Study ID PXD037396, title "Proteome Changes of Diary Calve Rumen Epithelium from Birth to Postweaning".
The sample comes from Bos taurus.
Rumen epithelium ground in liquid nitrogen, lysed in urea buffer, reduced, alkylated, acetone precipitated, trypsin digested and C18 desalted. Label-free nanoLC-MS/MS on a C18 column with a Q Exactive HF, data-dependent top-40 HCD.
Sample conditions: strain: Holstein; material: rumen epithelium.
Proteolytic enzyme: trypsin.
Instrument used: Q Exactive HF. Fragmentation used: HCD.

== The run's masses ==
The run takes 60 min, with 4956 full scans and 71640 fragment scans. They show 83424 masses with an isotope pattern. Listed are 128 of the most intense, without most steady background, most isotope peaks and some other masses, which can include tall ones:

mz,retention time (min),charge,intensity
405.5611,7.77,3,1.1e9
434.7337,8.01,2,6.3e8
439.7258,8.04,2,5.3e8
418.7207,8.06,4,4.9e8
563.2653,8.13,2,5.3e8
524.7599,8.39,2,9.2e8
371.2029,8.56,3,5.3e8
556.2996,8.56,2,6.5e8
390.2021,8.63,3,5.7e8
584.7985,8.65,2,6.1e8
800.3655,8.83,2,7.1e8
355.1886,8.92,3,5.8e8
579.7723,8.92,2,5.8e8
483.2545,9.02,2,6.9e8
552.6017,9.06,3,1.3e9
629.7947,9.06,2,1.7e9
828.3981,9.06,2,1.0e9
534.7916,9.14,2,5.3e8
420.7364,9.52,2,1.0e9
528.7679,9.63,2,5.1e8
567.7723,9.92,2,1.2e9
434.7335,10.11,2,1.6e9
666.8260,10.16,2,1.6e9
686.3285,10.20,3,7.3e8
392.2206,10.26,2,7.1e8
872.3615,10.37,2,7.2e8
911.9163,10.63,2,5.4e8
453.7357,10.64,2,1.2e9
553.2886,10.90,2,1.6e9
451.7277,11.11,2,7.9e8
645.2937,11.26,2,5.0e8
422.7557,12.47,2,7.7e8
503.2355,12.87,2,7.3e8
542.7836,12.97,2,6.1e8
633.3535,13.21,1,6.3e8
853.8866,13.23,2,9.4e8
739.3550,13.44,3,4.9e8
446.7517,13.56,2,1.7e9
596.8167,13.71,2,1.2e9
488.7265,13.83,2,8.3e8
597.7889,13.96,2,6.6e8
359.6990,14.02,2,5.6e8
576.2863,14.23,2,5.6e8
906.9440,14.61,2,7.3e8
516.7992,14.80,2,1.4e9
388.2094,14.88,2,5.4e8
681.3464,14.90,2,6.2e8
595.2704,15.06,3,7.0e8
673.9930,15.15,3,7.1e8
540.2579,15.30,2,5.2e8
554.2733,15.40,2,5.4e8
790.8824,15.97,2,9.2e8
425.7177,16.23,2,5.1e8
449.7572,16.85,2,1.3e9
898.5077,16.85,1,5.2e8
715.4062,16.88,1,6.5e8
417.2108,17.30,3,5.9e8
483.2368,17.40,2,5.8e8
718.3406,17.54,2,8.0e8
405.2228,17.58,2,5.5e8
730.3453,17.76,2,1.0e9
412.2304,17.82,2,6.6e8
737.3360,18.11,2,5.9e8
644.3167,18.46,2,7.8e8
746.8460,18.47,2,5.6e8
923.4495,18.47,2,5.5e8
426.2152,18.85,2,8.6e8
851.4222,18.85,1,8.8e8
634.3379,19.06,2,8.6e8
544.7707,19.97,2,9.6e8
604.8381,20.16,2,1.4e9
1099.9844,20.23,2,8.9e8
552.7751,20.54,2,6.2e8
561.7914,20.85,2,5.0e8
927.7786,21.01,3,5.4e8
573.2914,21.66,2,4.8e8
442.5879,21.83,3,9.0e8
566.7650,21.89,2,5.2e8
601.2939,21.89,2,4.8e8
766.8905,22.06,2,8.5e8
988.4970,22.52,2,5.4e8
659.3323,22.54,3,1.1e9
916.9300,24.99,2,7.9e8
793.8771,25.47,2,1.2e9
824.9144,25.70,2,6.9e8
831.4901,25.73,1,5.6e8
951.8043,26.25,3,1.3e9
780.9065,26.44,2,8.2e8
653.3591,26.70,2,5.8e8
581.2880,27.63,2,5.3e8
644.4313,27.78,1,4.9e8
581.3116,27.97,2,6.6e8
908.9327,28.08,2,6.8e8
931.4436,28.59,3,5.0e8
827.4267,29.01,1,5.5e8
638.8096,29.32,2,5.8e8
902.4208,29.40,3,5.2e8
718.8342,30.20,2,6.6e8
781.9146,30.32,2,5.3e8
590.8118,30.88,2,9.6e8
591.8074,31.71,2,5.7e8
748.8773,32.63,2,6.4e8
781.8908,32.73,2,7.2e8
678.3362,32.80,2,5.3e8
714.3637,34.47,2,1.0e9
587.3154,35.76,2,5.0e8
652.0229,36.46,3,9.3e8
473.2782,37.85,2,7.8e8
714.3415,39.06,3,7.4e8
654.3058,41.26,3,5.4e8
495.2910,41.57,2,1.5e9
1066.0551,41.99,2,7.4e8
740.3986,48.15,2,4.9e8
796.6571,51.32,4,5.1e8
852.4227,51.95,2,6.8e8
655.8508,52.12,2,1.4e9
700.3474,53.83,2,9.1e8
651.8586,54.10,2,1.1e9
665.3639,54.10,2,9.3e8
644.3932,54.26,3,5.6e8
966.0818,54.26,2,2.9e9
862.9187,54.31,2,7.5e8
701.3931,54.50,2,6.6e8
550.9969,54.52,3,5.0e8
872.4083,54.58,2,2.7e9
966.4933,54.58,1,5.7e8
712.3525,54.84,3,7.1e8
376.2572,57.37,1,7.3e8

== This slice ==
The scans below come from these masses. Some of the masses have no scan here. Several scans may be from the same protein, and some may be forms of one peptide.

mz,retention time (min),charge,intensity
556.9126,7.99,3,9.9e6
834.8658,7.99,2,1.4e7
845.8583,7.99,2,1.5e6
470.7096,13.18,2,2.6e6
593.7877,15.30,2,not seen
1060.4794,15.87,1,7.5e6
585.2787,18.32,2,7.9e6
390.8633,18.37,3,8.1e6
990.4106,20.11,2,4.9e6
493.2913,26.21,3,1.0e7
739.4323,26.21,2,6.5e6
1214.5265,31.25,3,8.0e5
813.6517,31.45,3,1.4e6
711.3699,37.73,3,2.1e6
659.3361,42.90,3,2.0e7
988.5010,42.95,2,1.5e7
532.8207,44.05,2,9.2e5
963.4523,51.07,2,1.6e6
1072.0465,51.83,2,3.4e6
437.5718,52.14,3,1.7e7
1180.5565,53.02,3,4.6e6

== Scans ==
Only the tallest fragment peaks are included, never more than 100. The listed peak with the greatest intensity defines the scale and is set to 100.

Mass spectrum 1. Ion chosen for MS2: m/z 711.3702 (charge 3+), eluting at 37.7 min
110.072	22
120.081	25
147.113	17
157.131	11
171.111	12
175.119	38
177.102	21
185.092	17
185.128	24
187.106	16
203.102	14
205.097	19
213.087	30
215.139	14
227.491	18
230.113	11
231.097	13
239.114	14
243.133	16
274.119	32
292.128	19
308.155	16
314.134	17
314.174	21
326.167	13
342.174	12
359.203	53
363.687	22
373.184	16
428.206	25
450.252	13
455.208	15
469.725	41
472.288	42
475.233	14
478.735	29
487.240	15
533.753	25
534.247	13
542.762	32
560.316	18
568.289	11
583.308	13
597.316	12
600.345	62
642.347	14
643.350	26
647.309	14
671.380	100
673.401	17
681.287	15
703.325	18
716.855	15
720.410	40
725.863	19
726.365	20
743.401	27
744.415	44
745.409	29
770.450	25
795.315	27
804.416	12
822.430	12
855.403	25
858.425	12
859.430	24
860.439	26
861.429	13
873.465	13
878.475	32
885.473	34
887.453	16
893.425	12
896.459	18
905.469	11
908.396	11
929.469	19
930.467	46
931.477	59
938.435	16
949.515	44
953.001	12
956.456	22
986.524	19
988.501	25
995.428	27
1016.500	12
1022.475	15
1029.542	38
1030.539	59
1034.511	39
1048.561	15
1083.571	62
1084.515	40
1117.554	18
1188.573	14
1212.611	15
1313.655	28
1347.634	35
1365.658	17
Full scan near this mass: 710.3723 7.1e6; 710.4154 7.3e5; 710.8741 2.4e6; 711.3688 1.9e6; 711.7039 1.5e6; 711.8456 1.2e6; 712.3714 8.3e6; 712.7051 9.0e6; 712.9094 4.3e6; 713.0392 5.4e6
Peak annotations:
m/z 147.11: y1+
m/z 720.41: y6+
m/z 878.48: y8+
m/z 949.52: y9+
m/z 988.50: y18++
m/z 450.25: b4+
m/z 597.32: b5+
m/z 726.37: b6+
m/z 363.69: b6++
m/z 855.40: b7+
m/z 428.21: b7++
m/z 956.46: b8+
m/z 478.74: b8++
m/z 1084.52: b9+
m/z 542.76: b9++
m/z 938.44: b8-H2O+
m/z 469.73: b8-H2O++
m/z 533.75: b9-H2O++
m/z 534.25: b9-NH3++
m/z 230.11: AGT internal
m/z 475.23: PMFV internal
m/z 110.07: H immonium
m/z 120.08: F immonium
Best match: RGHVFEETQVAGTPMFVVK
P(correct): 0.99
Close rivals: none found
Protein: Elongation factor 2 (EEF2, Q3SYU2)
Further peaks fit a co-eluting peptide: GFSVVADTPELQR, charge 2, m/z 709.87; its peaks: y1+ 175.12, b2+ 205.10, b3+ 292.13, y6+ 743.40, y7+ 858.43, y8+ 929.47

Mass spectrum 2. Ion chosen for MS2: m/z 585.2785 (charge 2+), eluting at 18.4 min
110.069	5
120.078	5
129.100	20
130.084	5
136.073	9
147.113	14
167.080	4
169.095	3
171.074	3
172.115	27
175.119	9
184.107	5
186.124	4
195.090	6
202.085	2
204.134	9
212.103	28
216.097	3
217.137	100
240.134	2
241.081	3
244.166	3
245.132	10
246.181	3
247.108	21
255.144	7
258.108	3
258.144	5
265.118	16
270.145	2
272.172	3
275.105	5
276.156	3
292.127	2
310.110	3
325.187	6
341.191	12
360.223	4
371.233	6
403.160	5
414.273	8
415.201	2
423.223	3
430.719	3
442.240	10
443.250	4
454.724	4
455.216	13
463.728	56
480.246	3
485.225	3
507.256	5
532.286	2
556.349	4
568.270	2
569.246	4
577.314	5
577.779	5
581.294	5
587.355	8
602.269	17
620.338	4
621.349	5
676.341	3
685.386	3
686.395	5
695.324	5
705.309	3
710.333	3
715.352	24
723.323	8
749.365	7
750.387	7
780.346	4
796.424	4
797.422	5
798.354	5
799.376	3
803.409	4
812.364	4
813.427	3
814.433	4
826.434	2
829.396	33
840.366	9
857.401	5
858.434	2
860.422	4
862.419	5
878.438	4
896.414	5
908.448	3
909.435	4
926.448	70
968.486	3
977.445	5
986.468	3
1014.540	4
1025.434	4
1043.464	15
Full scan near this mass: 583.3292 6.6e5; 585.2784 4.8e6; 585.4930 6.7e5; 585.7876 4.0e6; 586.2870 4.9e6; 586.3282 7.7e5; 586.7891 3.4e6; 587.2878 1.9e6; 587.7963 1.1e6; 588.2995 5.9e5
Peak annotations: none
Best match: no reliable match

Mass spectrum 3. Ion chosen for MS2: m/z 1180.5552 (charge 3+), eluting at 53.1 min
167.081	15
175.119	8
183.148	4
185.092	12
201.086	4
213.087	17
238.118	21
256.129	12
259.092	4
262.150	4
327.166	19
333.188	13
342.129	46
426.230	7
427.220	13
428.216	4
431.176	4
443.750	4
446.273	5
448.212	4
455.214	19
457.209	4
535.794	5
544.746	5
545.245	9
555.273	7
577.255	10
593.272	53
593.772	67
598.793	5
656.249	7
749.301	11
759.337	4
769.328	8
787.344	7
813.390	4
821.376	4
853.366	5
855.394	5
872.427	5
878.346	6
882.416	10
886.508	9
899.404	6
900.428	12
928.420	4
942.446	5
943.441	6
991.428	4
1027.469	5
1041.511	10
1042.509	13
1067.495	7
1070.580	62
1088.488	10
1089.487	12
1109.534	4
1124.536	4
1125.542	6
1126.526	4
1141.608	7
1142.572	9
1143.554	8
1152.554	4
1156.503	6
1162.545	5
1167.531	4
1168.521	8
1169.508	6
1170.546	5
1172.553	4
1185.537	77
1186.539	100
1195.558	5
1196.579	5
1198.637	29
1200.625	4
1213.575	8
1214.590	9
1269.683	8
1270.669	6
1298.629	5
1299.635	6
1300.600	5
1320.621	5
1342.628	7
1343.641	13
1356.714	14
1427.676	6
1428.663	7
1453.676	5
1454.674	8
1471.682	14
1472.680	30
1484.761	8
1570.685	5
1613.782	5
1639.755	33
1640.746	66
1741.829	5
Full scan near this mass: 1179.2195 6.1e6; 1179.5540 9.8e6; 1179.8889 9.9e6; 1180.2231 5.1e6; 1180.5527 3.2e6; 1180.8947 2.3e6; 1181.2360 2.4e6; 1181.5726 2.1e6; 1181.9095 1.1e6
Peak annotations:
m/z 175.12: y1+
m/z 262.15: y2+
m/z 333.19: y3+
m/z 446.27: y4+
m/z 886.51: y8+
m/z 443.75: y8++
m/z 1070.58: y10+
m/z 535.79: y10++
m/z 1141.61: y11+
m/z 1198.64: y12+
m/z 1269.68: y13+
m/z 1356.71: y14+
m/z 1484.76: y16+
m/z 1613.78: y17+
m/z 1143.55: y23++
m/z 1320.62: y27++
m/z 787.34: b8+
m/z 900.43: b9+
m/z 1454.67: b15+
m/z 656.25: b7-H2O+
m/z 769.33: b8-H2O+
m/z 882.42: b9-H2O+
m/z 872.43: a9+
m/z 238.12: APS-H2O internal
m/z 256.13: APS internal
m/z 426.23: PLGSA internal
m/z 555.27: PLGSAE internal
Best match: EGSLGDDLLPLGSAESEQQEGASAGAPSPTLELASR
P(correct): 0.90
Close rivals: none found
Protein: Potassium channel tetramerization domain containing 12 (KCTD12, G3N3D4)
Further peaks fit a co-eluting peptide: LGLGIDEDEVTAEEPSAAVPDEIPPLEGDEDASR, charge 3, m/z 1179.22; its peaks: y4+ 448.21, y5+ 577.26, y7+ 749.30, y8+ 878.35, y9+ 991.43, b10+ 1041.51, y10+ 1088.49, y11+ 1185.54, b13+ 1342.63, b14+ 1471.68

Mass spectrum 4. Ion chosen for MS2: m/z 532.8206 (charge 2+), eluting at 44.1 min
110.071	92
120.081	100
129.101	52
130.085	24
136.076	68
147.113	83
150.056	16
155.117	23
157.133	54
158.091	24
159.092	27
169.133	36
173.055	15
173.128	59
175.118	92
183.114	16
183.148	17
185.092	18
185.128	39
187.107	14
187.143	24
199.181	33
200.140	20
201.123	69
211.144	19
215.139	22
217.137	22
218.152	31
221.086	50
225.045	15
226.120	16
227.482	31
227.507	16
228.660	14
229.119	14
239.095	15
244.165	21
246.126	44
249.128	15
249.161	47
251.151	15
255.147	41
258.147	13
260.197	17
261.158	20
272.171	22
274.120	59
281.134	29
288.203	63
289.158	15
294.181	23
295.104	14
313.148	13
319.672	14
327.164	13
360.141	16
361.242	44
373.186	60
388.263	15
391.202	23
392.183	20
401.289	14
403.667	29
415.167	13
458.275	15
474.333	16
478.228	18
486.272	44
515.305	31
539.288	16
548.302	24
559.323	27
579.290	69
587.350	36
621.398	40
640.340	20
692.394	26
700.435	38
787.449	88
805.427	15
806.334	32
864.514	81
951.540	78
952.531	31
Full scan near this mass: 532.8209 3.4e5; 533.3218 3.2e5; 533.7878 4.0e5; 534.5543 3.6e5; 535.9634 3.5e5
Peak annotations:
m/z 147.11: y1+
m/z 260.20: y2+
m/z 361.24: y3+
m/z 474.33: y4+
m/z 621.40: y5+
m/z 864.51: y8+
m/z 951.54: y9+
m/z 201.12: b2+
m/z 258.15: b3+
m/z 129.10: y1-H2O+
m/z 130.09: y1-NH3+
m/z 183.11: b2-H2O+
m/z 327.16: b4-H2O+
m/z 787.45: b8-H2O+
m/z 173.13: a2+
m/z 120.08: F immonium
Best match: LSGSVFITLK
P(correct): 0.99
Close rivals: none found
Protein: Signal recognition particle 14 kDa protein (SRP14, A6QQL9)

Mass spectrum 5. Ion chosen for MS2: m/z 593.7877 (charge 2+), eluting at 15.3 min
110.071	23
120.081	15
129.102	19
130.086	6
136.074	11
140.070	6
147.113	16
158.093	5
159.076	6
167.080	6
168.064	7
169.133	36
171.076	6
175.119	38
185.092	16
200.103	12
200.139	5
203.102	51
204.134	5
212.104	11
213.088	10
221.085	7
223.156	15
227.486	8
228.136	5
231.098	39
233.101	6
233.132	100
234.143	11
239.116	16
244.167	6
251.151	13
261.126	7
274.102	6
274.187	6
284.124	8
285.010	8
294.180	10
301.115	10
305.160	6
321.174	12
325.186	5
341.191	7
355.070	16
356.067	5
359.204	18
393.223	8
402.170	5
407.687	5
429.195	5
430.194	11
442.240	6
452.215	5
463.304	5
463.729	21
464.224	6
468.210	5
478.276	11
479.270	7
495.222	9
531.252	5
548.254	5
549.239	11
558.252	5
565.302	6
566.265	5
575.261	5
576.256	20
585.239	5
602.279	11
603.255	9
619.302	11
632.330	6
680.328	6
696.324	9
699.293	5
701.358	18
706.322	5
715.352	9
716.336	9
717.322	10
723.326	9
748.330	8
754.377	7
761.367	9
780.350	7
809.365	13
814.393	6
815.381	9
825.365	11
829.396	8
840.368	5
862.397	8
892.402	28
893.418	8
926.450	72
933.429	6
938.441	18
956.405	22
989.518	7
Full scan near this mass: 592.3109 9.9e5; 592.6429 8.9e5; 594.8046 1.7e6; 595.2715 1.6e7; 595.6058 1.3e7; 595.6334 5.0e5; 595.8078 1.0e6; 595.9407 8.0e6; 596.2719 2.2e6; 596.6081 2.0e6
Peak annotations:
m/z 147.11: y1+
m/z 204.13: y2+
m/z 341.19: y3+
m/z 442.24: y4+
m/z 715.35: y6+
m/z 829.40: y7+
m/z 926.45: y8+
m/z 463.73: y8++
m/z 261.13: b2+
m/z 129.10: y1-H2O+
m/z 130.09: y1-NH3+
m/z 585.24: y5-NH3+
m/z 294.18: b3-CH4SO+
m/z 233.13: a2+
m/z 325.19: IPN internal
m/z 723.33: PNLC[Carbamidomethyl]TH internal
m/z 110.07: H immonium
Best match: M[Oxidation]IPNLC[Carbamidomethyl]THGK
P(correct): 0.99
Close rivals: none found
Protein: Fibrillin-1 (FBN1, P98133)

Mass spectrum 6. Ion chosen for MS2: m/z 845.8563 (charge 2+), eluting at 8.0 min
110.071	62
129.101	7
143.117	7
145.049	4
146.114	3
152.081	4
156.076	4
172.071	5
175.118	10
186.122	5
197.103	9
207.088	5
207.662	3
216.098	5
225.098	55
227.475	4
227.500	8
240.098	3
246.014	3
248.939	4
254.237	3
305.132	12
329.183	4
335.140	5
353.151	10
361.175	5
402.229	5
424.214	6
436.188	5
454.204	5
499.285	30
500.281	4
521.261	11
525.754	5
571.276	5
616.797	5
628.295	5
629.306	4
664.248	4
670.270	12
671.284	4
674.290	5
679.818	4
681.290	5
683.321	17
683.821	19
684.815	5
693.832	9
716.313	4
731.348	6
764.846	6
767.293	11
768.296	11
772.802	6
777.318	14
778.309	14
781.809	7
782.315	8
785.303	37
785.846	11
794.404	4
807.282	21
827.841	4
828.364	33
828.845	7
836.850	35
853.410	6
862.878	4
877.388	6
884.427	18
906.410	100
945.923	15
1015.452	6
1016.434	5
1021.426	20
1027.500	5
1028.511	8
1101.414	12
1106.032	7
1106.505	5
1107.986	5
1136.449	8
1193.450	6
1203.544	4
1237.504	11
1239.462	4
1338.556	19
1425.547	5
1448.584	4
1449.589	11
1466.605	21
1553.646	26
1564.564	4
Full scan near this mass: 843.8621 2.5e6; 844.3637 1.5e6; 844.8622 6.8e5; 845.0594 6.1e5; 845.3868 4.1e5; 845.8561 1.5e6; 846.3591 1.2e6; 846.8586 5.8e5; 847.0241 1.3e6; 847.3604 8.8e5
Peak annotations:
m/z 402.23: y4+
m/z 499.29: y5+
m/z 884.43: y8+
m/z 1021.43: y9+
m/z 1136.45: y10+
m/z 1237.50: y11+
m/z 1338.56: y12+
m/z 1466.61: y13+
m/z 1553.65: y14+
m/z 777.32: y14++
m/z 225.10: b2+
m/z 353.15: b3+
m/z 454.20: b4+
m/z 670.27: b6+
m/z 807.28: b7+
m/z 772.80: b14++
m/z 129.10: y1-H2O+
m/z 1448.58: y13-H2O+
m/z 1449.59: y13-NH3+
m/z 207.09: b2-H2O+
m/z 335.14: b3-H2O+
m/z 436.19: b4-H2O+
m/z 1425.55: b13-H2O+
m/z 197.10: a2+
m/z 836.85: precursor-H2O++
m/z 216.10: SQ internal
m/z 110.07: H immonium
Best match: HSQTTDDPQC[Carbamidomethyl]PPGTK + a sodium ion in place of a proton (+21.982 Da) (site open)
P(correct): 0.90
Close rivals: none found
Protein: Collagen alpha-1(IV) chain (COL4A1, Q7SIB2)

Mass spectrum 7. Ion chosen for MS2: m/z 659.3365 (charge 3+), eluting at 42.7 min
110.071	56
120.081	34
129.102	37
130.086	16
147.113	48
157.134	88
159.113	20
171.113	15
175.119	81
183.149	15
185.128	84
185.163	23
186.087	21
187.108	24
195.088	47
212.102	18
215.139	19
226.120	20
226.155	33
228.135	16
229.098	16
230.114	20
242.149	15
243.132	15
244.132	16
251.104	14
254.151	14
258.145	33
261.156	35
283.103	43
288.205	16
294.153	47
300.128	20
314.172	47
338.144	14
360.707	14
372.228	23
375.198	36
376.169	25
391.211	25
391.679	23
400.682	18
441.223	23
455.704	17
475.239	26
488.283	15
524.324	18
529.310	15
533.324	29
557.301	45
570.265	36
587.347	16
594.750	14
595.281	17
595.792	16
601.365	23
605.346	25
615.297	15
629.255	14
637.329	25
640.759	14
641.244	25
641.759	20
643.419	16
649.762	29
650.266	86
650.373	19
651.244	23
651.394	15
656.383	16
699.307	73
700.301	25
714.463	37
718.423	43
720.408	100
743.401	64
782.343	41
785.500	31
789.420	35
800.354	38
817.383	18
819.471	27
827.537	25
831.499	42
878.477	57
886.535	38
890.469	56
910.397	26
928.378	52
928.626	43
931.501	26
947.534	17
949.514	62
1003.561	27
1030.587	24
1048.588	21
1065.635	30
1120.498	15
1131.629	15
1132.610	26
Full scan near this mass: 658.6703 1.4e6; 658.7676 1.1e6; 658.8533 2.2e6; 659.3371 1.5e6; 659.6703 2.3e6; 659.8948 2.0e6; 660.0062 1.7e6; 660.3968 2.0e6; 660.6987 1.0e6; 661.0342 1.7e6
Relative to scan 1, the neutral mass is about 156.10 Da lighter. Recurring here: scan 1's y1+, y6+, y8+ and y9+. Shifted by that mass: scan 1's b4+ to 294.15 (b3+ here), b5+ to 441.22 (b4+ here), b6+ to 570.27 (b5+ here), b7+ to 699.31 (b6+ here), b8+ to 800.35 (b7+ here).
Peak annotations:
m/z 147.11: y1+
m/z 720.41: y6+
m/z 360.71: y6++
m/z 878.48: y8+
m/z 949.51: y9+
m/z 1048.59: y10+
m/z 195.09: b2+
m/z 294.15: b3+
m/z 441.22: b4+
m/z 570.27: b5+
m/z 699.31: b6+
m/z 800.35: b7+
m/z 400.68: b7++
m/z 129.10: y1-H2O+
m/z 130.09: y1-NH3+
m/z 931.50: y9-H2O+
m/z 782.34: b7-H2O+
m/z 391.68: b7-H2O++
m/z 910.40: b8-H2O+
m/z 455.70: b8-H2O++
m/z 212.10: AGT-H2O internal
m/z 228.14: VAG internal
m/z 230.11: AGT internal
m/z 376.17: PMF internal
m/z 475.24: PMFV internal
m/z 110.07: H immonium
m/z 120.08: F immonium
Best match: GHVFEETQVAGTPMFVVK
P(correct): 0.99
Close rivals: none found
Protein: Elongation factor 2 (EEF2, Q3SYU2)
Further peaks fit a co-eluting peptide: AIELFSVGQGPAK, charge 2, m/z 658.86; its peaks: b2+ 185.13, b3+ 314.17, y6+ 557.30, y8+ 743.40, y9+ 890.47

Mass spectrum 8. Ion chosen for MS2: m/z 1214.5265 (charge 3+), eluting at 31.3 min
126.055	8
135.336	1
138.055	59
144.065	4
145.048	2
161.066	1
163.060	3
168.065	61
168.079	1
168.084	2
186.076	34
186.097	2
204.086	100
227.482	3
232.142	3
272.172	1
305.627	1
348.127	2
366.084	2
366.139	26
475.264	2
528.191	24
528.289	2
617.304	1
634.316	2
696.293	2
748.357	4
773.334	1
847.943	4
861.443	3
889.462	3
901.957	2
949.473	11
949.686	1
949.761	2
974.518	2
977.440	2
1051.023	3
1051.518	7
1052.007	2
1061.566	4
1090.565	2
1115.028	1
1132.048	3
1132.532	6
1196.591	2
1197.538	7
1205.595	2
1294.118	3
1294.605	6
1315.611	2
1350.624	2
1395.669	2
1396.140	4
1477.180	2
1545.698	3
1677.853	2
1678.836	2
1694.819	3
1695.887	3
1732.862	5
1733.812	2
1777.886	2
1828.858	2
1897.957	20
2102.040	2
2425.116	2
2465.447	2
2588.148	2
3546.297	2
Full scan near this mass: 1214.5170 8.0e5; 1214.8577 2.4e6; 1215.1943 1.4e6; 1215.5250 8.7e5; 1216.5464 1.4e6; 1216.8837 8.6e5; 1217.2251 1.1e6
Peak annotations: none
Best match: no reliable match

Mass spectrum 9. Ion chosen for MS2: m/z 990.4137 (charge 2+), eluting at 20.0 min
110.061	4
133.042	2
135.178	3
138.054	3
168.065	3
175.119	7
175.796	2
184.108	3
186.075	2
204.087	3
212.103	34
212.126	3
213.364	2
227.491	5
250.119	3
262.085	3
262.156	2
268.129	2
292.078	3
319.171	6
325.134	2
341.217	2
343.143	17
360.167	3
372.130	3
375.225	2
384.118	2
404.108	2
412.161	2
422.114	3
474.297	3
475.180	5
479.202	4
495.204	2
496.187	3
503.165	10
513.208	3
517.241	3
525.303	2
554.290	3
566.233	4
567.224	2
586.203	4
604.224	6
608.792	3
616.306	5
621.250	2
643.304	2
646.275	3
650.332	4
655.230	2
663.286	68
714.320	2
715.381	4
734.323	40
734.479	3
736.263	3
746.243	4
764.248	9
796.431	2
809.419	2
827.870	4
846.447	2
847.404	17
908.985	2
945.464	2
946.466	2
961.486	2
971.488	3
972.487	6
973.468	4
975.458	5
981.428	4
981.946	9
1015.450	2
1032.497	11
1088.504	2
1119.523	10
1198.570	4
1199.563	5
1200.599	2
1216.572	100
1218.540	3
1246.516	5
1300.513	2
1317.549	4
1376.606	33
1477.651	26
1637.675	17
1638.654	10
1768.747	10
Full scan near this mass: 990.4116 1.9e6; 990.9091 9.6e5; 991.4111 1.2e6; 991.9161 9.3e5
Peak annotations:
m/z 175.12: y1+
m/z 262.16: y2+
m/z 319.17: y3+
m/z 479.20: y4+
m/z 566.23: y5+
m/z 663.29: y6+
m/z 734.32: y7+
m/z 847.40: y8+
m/z 975.46: y9+
m/z 1032.50: y10+
m/z 1119.52: y11+
m/z 1216.57: y12+
m/z 608.79: y12++
m/z 1376.61: y13+
m/z 1477.65: y14+
m/z 1637.68: y15+
m/z 1768.75: y16+
m/z 212.10: b2+
m/z 343.14: b3+
m/z 503.17: b4+
m/z 604.22: b5+
m/z 764.25: b6+
m/z 1246.52: b11+
m/z 1317.55: b12+
m/z 1015.45: y10-NH3+
m/z 1198.57: y12-H2O+
m/z 1199.56: y12-NH3+
m/z 325.13: b3-H2O+
m/z 586.20: b5-H2O+
m/z 746.24: b6-H2O+
m/z 1300.51: b12-NH3+
m/z 184.11: a2+
m/z 475.18: a4+
m/z 262.09: C[Carbamidomethyl]T internal
m/z 292.08: MC[Carbamidomethyl] internal
m/z 404.11: C[Carbamidomethyl]TC[Carbamidomethyl]-H2O internal
m/z 422.11: C[Carbamidomethyl]TC[Carbamidomethyl] internal
m/z 554.29: PSGQIA internal
m/z 133.04: C(cam) immonium
Best match: PNMC[Carbamidomethyl]TC[Carbamidomethyl]PSGQIAPSC[Carbamidomethyl]GSR
P(correct): 0.99
Close rivals: none found
Protein: Fibrillin-1 (FBN1, P98133)

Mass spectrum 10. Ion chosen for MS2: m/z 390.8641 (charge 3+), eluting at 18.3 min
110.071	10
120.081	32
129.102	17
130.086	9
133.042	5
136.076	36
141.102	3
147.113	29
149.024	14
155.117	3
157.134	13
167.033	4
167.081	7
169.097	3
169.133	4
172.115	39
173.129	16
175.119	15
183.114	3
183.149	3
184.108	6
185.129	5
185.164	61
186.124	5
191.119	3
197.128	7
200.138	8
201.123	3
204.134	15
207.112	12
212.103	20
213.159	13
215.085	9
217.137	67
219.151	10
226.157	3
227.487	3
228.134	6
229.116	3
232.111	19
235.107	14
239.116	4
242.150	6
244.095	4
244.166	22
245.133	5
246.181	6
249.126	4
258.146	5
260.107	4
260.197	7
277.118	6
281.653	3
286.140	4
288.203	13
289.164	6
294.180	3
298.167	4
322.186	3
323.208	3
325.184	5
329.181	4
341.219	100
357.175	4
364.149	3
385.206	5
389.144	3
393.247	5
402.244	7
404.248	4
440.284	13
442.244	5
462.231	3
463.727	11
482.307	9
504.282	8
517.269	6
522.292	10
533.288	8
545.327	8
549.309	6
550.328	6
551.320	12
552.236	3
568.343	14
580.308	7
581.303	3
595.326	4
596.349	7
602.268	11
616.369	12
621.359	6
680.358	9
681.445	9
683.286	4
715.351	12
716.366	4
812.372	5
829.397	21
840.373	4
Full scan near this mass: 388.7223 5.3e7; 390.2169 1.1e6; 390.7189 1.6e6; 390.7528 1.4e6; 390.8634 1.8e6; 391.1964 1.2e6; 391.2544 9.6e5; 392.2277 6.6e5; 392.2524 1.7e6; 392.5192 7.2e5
Compared with scan 5, this peptide measures about 15.99 Da lighter. Shared peaks include that scan's y1+, y2+, y4+, y6+, y7+ and y8++. Shifted by that mass: that scan's b2+ to 245.13.
Peak annotations:
m/z 147.11: y1+
m/z 204.13: y2+
m/z 442.24: y4+
m/z 602.27: y5+
m/z 715.35: y6+
m/z 829.40: y7+
m/z 463.73: y8++
m/z 245.13: b2+
m/z 129.10: y1-H2O+
m/z 130.09: y1-NH3+
m/z 186.12: y2-H2O+
m/z 812.37: b7-H2O+
m/z 217.14: a2+
m/z 110.07: H immonium
m/z 133.04: C(cam) immonium
Best match: MIPNLC[Carbamidomethyl]THGK
P(correct): 0.99
Close rivals: none found
Protein: Fibrillin-1 (FBN1, P98133)

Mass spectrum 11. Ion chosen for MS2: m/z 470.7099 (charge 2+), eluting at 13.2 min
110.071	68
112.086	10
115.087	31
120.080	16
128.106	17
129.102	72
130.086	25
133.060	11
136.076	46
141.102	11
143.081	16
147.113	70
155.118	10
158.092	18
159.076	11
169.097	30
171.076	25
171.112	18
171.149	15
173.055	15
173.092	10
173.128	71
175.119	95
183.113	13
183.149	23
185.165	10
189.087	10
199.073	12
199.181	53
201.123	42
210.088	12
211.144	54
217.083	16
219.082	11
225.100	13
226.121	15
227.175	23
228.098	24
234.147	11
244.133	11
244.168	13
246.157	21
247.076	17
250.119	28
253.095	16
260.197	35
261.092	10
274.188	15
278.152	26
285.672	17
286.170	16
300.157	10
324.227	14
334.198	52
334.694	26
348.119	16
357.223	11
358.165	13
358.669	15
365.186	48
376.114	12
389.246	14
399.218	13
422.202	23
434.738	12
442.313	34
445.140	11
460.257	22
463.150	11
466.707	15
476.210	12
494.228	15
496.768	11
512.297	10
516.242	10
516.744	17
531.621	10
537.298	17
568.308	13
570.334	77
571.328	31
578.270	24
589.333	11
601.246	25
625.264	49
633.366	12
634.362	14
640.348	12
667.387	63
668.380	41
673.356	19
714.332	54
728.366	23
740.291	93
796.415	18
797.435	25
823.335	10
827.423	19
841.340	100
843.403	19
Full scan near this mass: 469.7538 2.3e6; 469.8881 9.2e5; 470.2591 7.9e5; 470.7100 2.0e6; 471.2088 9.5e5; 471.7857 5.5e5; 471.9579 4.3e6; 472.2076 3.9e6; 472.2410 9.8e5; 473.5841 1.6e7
Peak annotations:
m/z 147.11: y1+
m/z 278.15: y2+
m/z 365.19: y3+
m/z 494.23: y4+
m/z 625.26: y5+
m/z 740.29: y6+
m/z 841.34: y7+
m/z 201.12: b2+
m/z 129.10: y1-H2O+
m/z 130.09: y1-NH3+
m/z 476.21: y4-H2O+
m/z 823.34: y7-H2O+
m/z 183.11: b2-H2O+
m/z 173.13: a2+
m/z 348.12: TDM internal
m/z 376.11: DME internal
m/z 463.15: DMES internal
Best match: VTDMESMK
P(correct): 0.99
Close rivals: none found
Protein: Phospholipase B-like 1 (PLBD1, Q9GL30)

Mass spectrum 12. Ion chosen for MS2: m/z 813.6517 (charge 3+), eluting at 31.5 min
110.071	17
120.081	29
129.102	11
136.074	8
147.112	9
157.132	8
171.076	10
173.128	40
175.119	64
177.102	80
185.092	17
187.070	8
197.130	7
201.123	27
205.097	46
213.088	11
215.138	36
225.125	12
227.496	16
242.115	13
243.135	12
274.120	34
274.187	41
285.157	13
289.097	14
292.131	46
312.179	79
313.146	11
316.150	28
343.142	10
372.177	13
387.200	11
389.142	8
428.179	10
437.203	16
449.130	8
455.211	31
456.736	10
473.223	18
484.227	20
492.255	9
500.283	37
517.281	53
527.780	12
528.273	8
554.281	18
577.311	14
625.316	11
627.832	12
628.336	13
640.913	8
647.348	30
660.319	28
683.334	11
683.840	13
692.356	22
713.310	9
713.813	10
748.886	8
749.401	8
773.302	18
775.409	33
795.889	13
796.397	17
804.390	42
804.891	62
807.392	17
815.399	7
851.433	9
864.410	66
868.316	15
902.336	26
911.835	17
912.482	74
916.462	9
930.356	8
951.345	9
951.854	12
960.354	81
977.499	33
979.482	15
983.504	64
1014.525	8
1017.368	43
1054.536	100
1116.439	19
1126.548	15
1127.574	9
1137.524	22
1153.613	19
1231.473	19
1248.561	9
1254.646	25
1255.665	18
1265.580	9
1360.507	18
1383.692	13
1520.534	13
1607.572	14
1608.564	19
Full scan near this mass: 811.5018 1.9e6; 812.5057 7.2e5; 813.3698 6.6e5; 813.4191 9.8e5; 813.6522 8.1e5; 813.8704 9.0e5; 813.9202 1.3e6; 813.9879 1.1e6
Peak annotations:
m/z 175.12: y1+
m/z 312.18: y2+
m/z 484.23: y4+
m/z 773.30: y6+
m/z 902.34: y7+
m/z 1017.37: y8+
m/z 1116.44: y9+
m/z 1231.47: y10+
m/z 1360.51: y11+
m/z 1520.53: y12+
m/z 1607.57: y13+
m/z 868.32: y15++
m/z 911.84: y16++
m/z 960.35: y17++
m/z 205.10: b2+
m/z 292.13: b3+
m/z 951.35: y17-H2O++
m/z 951.85: y17-NH3++
m/z 274.12: b3-H2O+
m/z 387.20: b4-H2O+
m/z 177.10: a2+
m/z 242.12: PSG internal
m/z 316.15: SLD internal
m/z 110.07: H immonium
m/z 120.08: F immonium
m/z 1608.56: y13+ isotope
Best match: GFSLDPSGASC[Carbamidomethyl]EDVDEC[Carbamidomethyl]EGN[Deamidated]HR
P(correct): 0.98
Close rivals: none found
Protein: Fibrillin-1 (FBN1, P98133)

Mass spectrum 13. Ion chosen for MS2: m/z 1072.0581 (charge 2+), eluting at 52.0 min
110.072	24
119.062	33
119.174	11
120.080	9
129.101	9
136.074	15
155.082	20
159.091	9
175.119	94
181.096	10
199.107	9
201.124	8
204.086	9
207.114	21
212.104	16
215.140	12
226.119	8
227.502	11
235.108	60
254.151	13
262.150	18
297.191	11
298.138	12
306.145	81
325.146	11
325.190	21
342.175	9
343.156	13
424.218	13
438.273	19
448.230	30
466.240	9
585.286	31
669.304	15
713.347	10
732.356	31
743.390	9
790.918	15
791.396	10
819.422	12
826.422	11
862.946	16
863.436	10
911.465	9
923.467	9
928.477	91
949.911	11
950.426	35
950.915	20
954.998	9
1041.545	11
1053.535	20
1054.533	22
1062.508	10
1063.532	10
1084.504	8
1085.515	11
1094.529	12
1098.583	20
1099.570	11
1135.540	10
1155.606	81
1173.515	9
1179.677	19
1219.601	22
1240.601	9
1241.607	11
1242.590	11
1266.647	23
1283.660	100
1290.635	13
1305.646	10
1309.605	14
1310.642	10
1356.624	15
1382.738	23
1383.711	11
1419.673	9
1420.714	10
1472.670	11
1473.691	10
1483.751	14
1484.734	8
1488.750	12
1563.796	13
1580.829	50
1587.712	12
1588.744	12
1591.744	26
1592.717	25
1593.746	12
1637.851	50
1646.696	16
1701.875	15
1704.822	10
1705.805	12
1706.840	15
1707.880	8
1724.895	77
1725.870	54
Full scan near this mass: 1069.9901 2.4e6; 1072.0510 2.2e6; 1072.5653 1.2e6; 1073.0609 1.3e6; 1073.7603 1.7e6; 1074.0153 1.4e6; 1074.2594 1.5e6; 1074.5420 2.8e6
Peak annotations:
m/z 175.12: y1+
m/z 262.15: y2+
m/z 448.23: y3+
m/z 585.29: y4+
m/z 732.36: y5+
m/z 928.48: y7+
m/z 1098.58: y9+
m/z 1155.61: y10+
m/z 1283.66: y11+
m/z 1382.74: y12+
m/z 1580.83: y14+
m/z 790.92: y14++
m/z 1637.85: y15+
m/z 819.42: y15++
m/z 1724.90: y16+
m/z 862.95: y16++
m/z 955.00: y18++
m/z 235.11: b2+
m/z 306.15: b3+
m/z 1266.65: y11-NH3+
m/z 1563.80: y14-NH3+
m/z 1085.52: b12-NH3+
m/z 207.11: a2+
m/z 1063.53: precursor-NH3++
m/z 155.08: GP internal
m/z 181.10: PT-H2O internal
m/z 199.11: PT internal
m/z 201.12: IS internal
m/z 342.18: VQGG internal
m/z 110.07: H immonium
m/z 120.08: F immonium
m/z 136.07: Y immonium
m/z 159.09: W immonium
Best match: AYAISGPTVQGGLPVFHWSR
P(correct): 0.99
Close rivals: none found
Protein: Phospholipase B-like 1 (PLBD1, Q9GL30)

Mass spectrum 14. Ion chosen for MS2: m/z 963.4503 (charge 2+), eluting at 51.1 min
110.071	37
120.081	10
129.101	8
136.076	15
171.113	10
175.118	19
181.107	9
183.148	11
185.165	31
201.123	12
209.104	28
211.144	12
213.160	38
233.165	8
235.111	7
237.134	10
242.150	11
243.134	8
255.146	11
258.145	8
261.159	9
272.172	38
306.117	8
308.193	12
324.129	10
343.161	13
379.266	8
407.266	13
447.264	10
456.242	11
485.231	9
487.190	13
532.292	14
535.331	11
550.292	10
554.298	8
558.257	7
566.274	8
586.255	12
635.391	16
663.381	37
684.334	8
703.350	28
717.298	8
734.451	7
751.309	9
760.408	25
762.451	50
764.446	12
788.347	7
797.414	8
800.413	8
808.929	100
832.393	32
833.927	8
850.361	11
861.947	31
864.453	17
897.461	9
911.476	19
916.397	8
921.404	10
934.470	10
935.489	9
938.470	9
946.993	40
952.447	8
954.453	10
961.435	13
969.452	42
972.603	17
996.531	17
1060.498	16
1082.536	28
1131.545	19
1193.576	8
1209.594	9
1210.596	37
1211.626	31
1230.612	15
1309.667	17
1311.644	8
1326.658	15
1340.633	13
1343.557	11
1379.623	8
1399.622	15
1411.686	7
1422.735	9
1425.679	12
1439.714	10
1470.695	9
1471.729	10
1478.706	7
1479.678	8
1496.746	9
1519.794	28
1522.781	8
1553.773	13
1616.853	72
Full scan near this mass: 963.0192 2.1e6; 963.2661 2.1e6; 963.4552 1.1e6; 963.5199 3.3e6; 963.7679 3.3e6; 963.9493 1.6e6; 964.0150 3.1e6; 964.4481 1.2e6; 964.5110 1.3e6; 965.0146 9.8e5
Peak annotations:
m/z 447.26: y5+
m/z 1209.59: y12+
m/z 1340.63: y13+
m/z 1439.71: y14+
m/z 209.10: b2+
m/z 324.13: b3+
m/z 487.19: b4+
m/z 586.26: b5+
m/z 717.30: b6+
m/z 788.35: b7+
m/z 916.40: b8+
m/z 129.10: y1-H2O+
m/z 306.12: b3-H2O+
m/z 181.11: a2+
m/z 954.45: precursor-H2O++
m/z 110.07: H immonium
m/z 120.08: F immonium
m/z 136.08: Y immonium
Best match: HADYVMAQMDGLFAGATK
P(correct): 0.90
Close rivals: none found
Protein: Phospholipase B-like 1 (PLBD1, Q9GL30)
Further peaks fit a co-eluting peptide: VLLEAHVPLPHGTDNEVAVLQPPLVQLHEGNPYPR, charge 4, m/z 963.02; its peaks: y1+ 175.12, b2+ 213.16, y2+ 272.17, y4+ 532.29, b6+ 663.38, y6+ 703.35, b7+ 762.45, y7+ 832.39, y8+ 969.45, y9+ 1082.54, y10+ 1210.60, y11+ 1309.67, y13+ 1519.79, y14+ 1616.85

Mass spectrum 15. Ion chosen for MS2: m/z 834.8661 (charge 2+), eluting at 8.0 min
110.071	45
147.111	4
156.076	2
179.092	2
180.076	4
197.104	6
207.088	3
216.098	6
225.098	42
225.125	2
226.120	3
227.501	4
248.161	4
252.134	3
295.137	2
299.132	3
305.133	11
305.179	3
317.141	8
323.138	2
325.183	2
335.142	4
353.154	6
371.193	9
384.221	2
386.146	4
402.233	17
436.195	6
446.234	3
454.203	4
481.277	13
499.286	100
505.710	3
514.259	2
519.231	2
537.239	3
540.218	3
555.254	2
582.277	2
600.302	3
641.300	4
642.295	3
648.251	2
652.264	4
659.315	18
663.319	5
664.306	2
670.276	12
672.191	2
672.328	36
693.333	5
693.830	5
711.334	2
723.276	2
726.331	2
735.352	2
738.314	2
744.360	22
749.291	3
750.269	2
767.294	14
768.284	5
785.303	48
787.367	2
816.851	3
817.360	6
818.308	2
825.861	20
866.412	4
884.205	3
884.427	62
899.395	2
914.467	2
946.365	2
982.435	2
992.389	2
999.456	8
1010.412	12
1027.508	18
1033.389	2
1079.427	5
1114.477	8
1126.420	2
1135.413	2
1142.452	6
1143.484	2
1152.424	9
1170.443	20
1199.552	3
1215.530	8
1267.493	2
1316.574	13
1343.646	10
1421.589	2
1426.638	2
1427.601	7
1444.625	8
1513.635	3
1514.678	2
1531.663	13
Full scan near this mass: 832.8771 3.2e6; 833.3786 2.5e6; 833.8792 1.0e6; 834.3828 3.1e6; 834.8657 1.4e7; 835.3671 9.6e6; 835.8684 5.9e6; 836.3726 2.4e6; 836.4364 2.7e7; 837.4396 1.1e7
Against scan 6, the neutral mass is about 21.98 Da lighter. Shared peaks include that scan's b2+, b3+, b4+, b6+, y4+, y5+ and y8+. Moved by the same mass: scan 6's b7+ to 785.30, y9+ to 999.46, y10+ to 1114.48, y11+ to 1215.53, y12+ to 1316.57.
Peak annotations:
m/z 147.11: y1+
m/z 248.16: y2+
m/z 305.18: y3+
m/z 402.23: y4+
m/z 499.29: y5+
m/z 659.32: y6+
m/z 787.37: y7+
m/z 884.43: y8+
m/z 999.46: y9+
m/z 1114.48: y10+
m/z 1215.53: y11+
m/z 1316.57: y12+
m/z 1444.63: y13+
m/z 1531.66: y14+
m/z 225.10: b2+
m/z 353.15: b3+
m/z 454.20: b4+
m/z 555.25: b5+
m/z 670.28: b6+
m/z 785.30: b7+
m/z 1010.41: b9+
m/z 505.71: b9++
m/z 1170.44: b10+
m/z 1267.49: b11+
m/z 384.22: y4-H2O+
m/z 481.28: y5-H2O+
m/z 641.30: y6-H2O+
m/z 642.30: y6-NH3+
m/z 866.41: y8-H2O+
m/z 982.44: y9-NH3+
m/z 1426.64: y13-H2O+
m/z 1427.60: y13-NH3+
m/z 1513.64: y14-H2O+
m/z 207.09: b2-H2O+
m/z 335.14: b3-H2O+
m/z 436.20: b4-H2O+
m/z 537.24: b5-H2O+
m/z 652.26: b6-H2O+
m/z 767.29: b7-H2O+
m/z 768.28: b7-NH3+
m/z 1152.42: b10-H2O+
m/z 197.10: a2+
m/z 1142.45: a10+
m/z 825.86: precursor-H2O++
m/z 216.10: SQ internal
m/z 226.12: PQ internal
m/z 252.13: PPG internal
m/z 386.15: PQC[Carbamidomethyl] internal
m/z 110.07: H immonium
Best match: HSQTTDDPQC[Carbamidomethyl]PPGTK
P(correct): 0.99
Close rivals: none found
Protein: Collagen alpha-1(IV) chain (COL4A1, Q7SIB2)

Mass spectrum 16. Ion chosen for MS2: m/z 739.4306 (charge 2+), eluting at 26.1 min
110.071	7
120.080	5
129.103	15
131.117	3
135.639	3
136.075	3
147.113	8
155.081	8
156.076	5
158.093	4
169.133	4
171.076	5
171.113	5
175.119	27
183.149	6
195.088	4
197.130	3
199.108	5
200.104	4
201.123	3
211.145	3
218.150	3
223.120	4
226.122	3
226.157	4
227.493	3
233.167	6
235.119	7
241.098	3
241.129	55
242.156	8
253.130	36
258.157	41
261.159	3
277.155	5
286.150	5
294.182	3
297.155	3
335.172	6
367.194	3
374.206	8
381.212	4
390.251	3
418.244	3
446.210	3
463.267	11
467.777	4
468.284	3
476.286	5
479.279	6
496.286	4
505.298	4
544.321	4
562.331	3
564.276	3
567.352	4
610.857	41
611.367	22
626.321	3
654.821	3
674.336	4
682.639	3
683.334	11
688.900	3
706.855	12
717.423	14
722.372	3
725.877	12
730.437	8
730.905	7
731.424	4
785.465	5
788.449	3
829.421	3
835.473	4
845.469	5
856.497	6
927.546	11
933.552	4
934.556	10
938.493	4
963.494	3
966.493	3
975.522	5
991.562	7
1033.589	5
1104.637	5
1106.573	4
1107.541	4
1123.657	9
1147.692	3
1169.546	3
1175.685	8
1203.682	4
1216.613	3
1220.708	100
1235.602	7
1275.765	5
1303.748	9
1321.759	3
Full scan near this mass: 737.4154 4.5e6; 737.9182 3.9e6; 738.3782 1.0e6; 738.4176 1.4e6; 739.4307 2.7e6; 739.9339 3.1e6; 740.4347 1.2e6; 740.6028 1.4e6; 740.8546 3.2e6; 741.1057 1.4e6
Peak annotations:
m/z 175.12: y1+
m/z 544.32: y5+
m/z 785.47: y8+
m/z 856.50: y9+
m/z 927.55: y10+
m/z 1123.66: y12+
m/z 562.33: y12++
m/z 1220.71: y13+
m/z 610.86: y13++
m/z 688.90: y14++
m/z 258.16: b2+
m/z 835.47: b9+
m/z 418.24: b9++
m/z 934.56: b10+
m/z 467.78: b10++
m/z 991.56: b11+
m/z 496.29: b11++
m/z 1104.64: b12+
m/z 1175.69: b13+
m/z 1303.75: b14+
m/z 158.09: y1-NH3+
m/z 286.15: y2-NH3+
m/z 505.30: y11-NH3++
m/z 1203.68: y13-NH3+
m/z 241.13: b2-NH3+
m/z 374.21: b8-NH3++
m/z 1147.69: a13+
m/z 730.44: precursor-H2O++
m/z 169.13: PV-CO internal
m/z 171.11: VA internal
m/z 197.13: PV internal
m/z 200.10: AQ internal
m/z 294.18: PPV internal
Best match: TRPPVAAAAVGLAQR
P(correct): 0.99
Close rivals: none found
Protein: Medium-chain specific acyl-CoA dehydrogenase, mitochondrial (ACADM, Q3SZB4)

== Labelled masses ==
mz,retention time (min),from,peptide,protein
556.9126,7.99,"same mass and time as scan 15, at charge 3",HSQTTDDPQC[Carbamidomethyl]PPGTK,COL4A1
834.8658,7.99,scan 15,HSQTTDDPQC[Carbamidomethyl]PPGTK,COL4A1
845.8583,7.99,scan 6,HSQTTDDPQC[Carbamidomethyl]PPGTK with a sodium ion in place of a proton (+21.982 Da); the site is not settled,COL4A1
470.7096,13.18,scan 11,VTDMESMK,PLBD1
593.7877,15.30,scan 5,M[Oxidation]IPNLC[Carbamidomethyl]THGK,FBN1
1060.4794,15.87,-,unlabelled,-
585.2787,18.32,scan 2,unlabelled,-
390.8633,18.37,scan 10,MIPNLC[Carbamidomethyl]THGK,FBN1
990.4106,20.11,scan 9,PNMC[Carbamidomethyl]TC[Carbamidomethyl]PSGQIAPSC[Carbamidomethyl]GSR,FBN1
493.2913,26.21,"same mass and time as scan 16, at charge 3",TRPPVAAAAVGLAQR,ACADM
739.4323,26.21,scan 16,TRPPVAAAAVGLAQR,ACADM
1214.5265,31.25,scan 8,unlabelled,-
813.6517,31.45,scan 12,GFSLDPSGASC[Carbamidomethyl]EDVDEC[Carbamidomethyl]EGN[Deamidated]HR,FBN1
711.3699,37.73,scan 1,RGHVFEETQVAGTPMFVVK,EEF2
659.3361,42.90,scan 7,GHVFEETQVAGTPMFVVK,EEF2
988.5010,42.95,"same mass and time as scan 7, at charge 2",GHVFEETQVAGTPMFVVK,EEF2
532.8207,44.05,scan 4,LSGSVFITLK,SRP14
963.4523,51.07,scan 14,HADYVMAQMDGLFAGATK,PLBD1
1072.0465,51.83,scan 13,AYAISGPTVQGGLPVFHWSR,PLBD1
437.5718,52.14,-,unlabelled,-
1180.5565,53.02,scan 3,EGSLGDDLLPLGSAESEQQEGASAGAPSPTLELASR,KCTD12

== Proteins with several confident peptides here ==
- Scans 1 and 7: 2 peptides of Elongation factor 2 (EEF2, Q3SYU2). These scans cover residues 767-785 of its 858 residues.
- Scans 5, 9, 10 and 12: 3 peptides of Fibrillin-1 (FBN1, P98133). These scans cover residues 97-114, 1034-1043 and 2555-2576 of its 2871 residues.
- Scans 11, 13 and 14: 3 peptides of Phospholipase B-like 1 (PLBD1, Q9GL30). These scans cover residues 158-175, 441-448 and 502-521 of its 545 residues.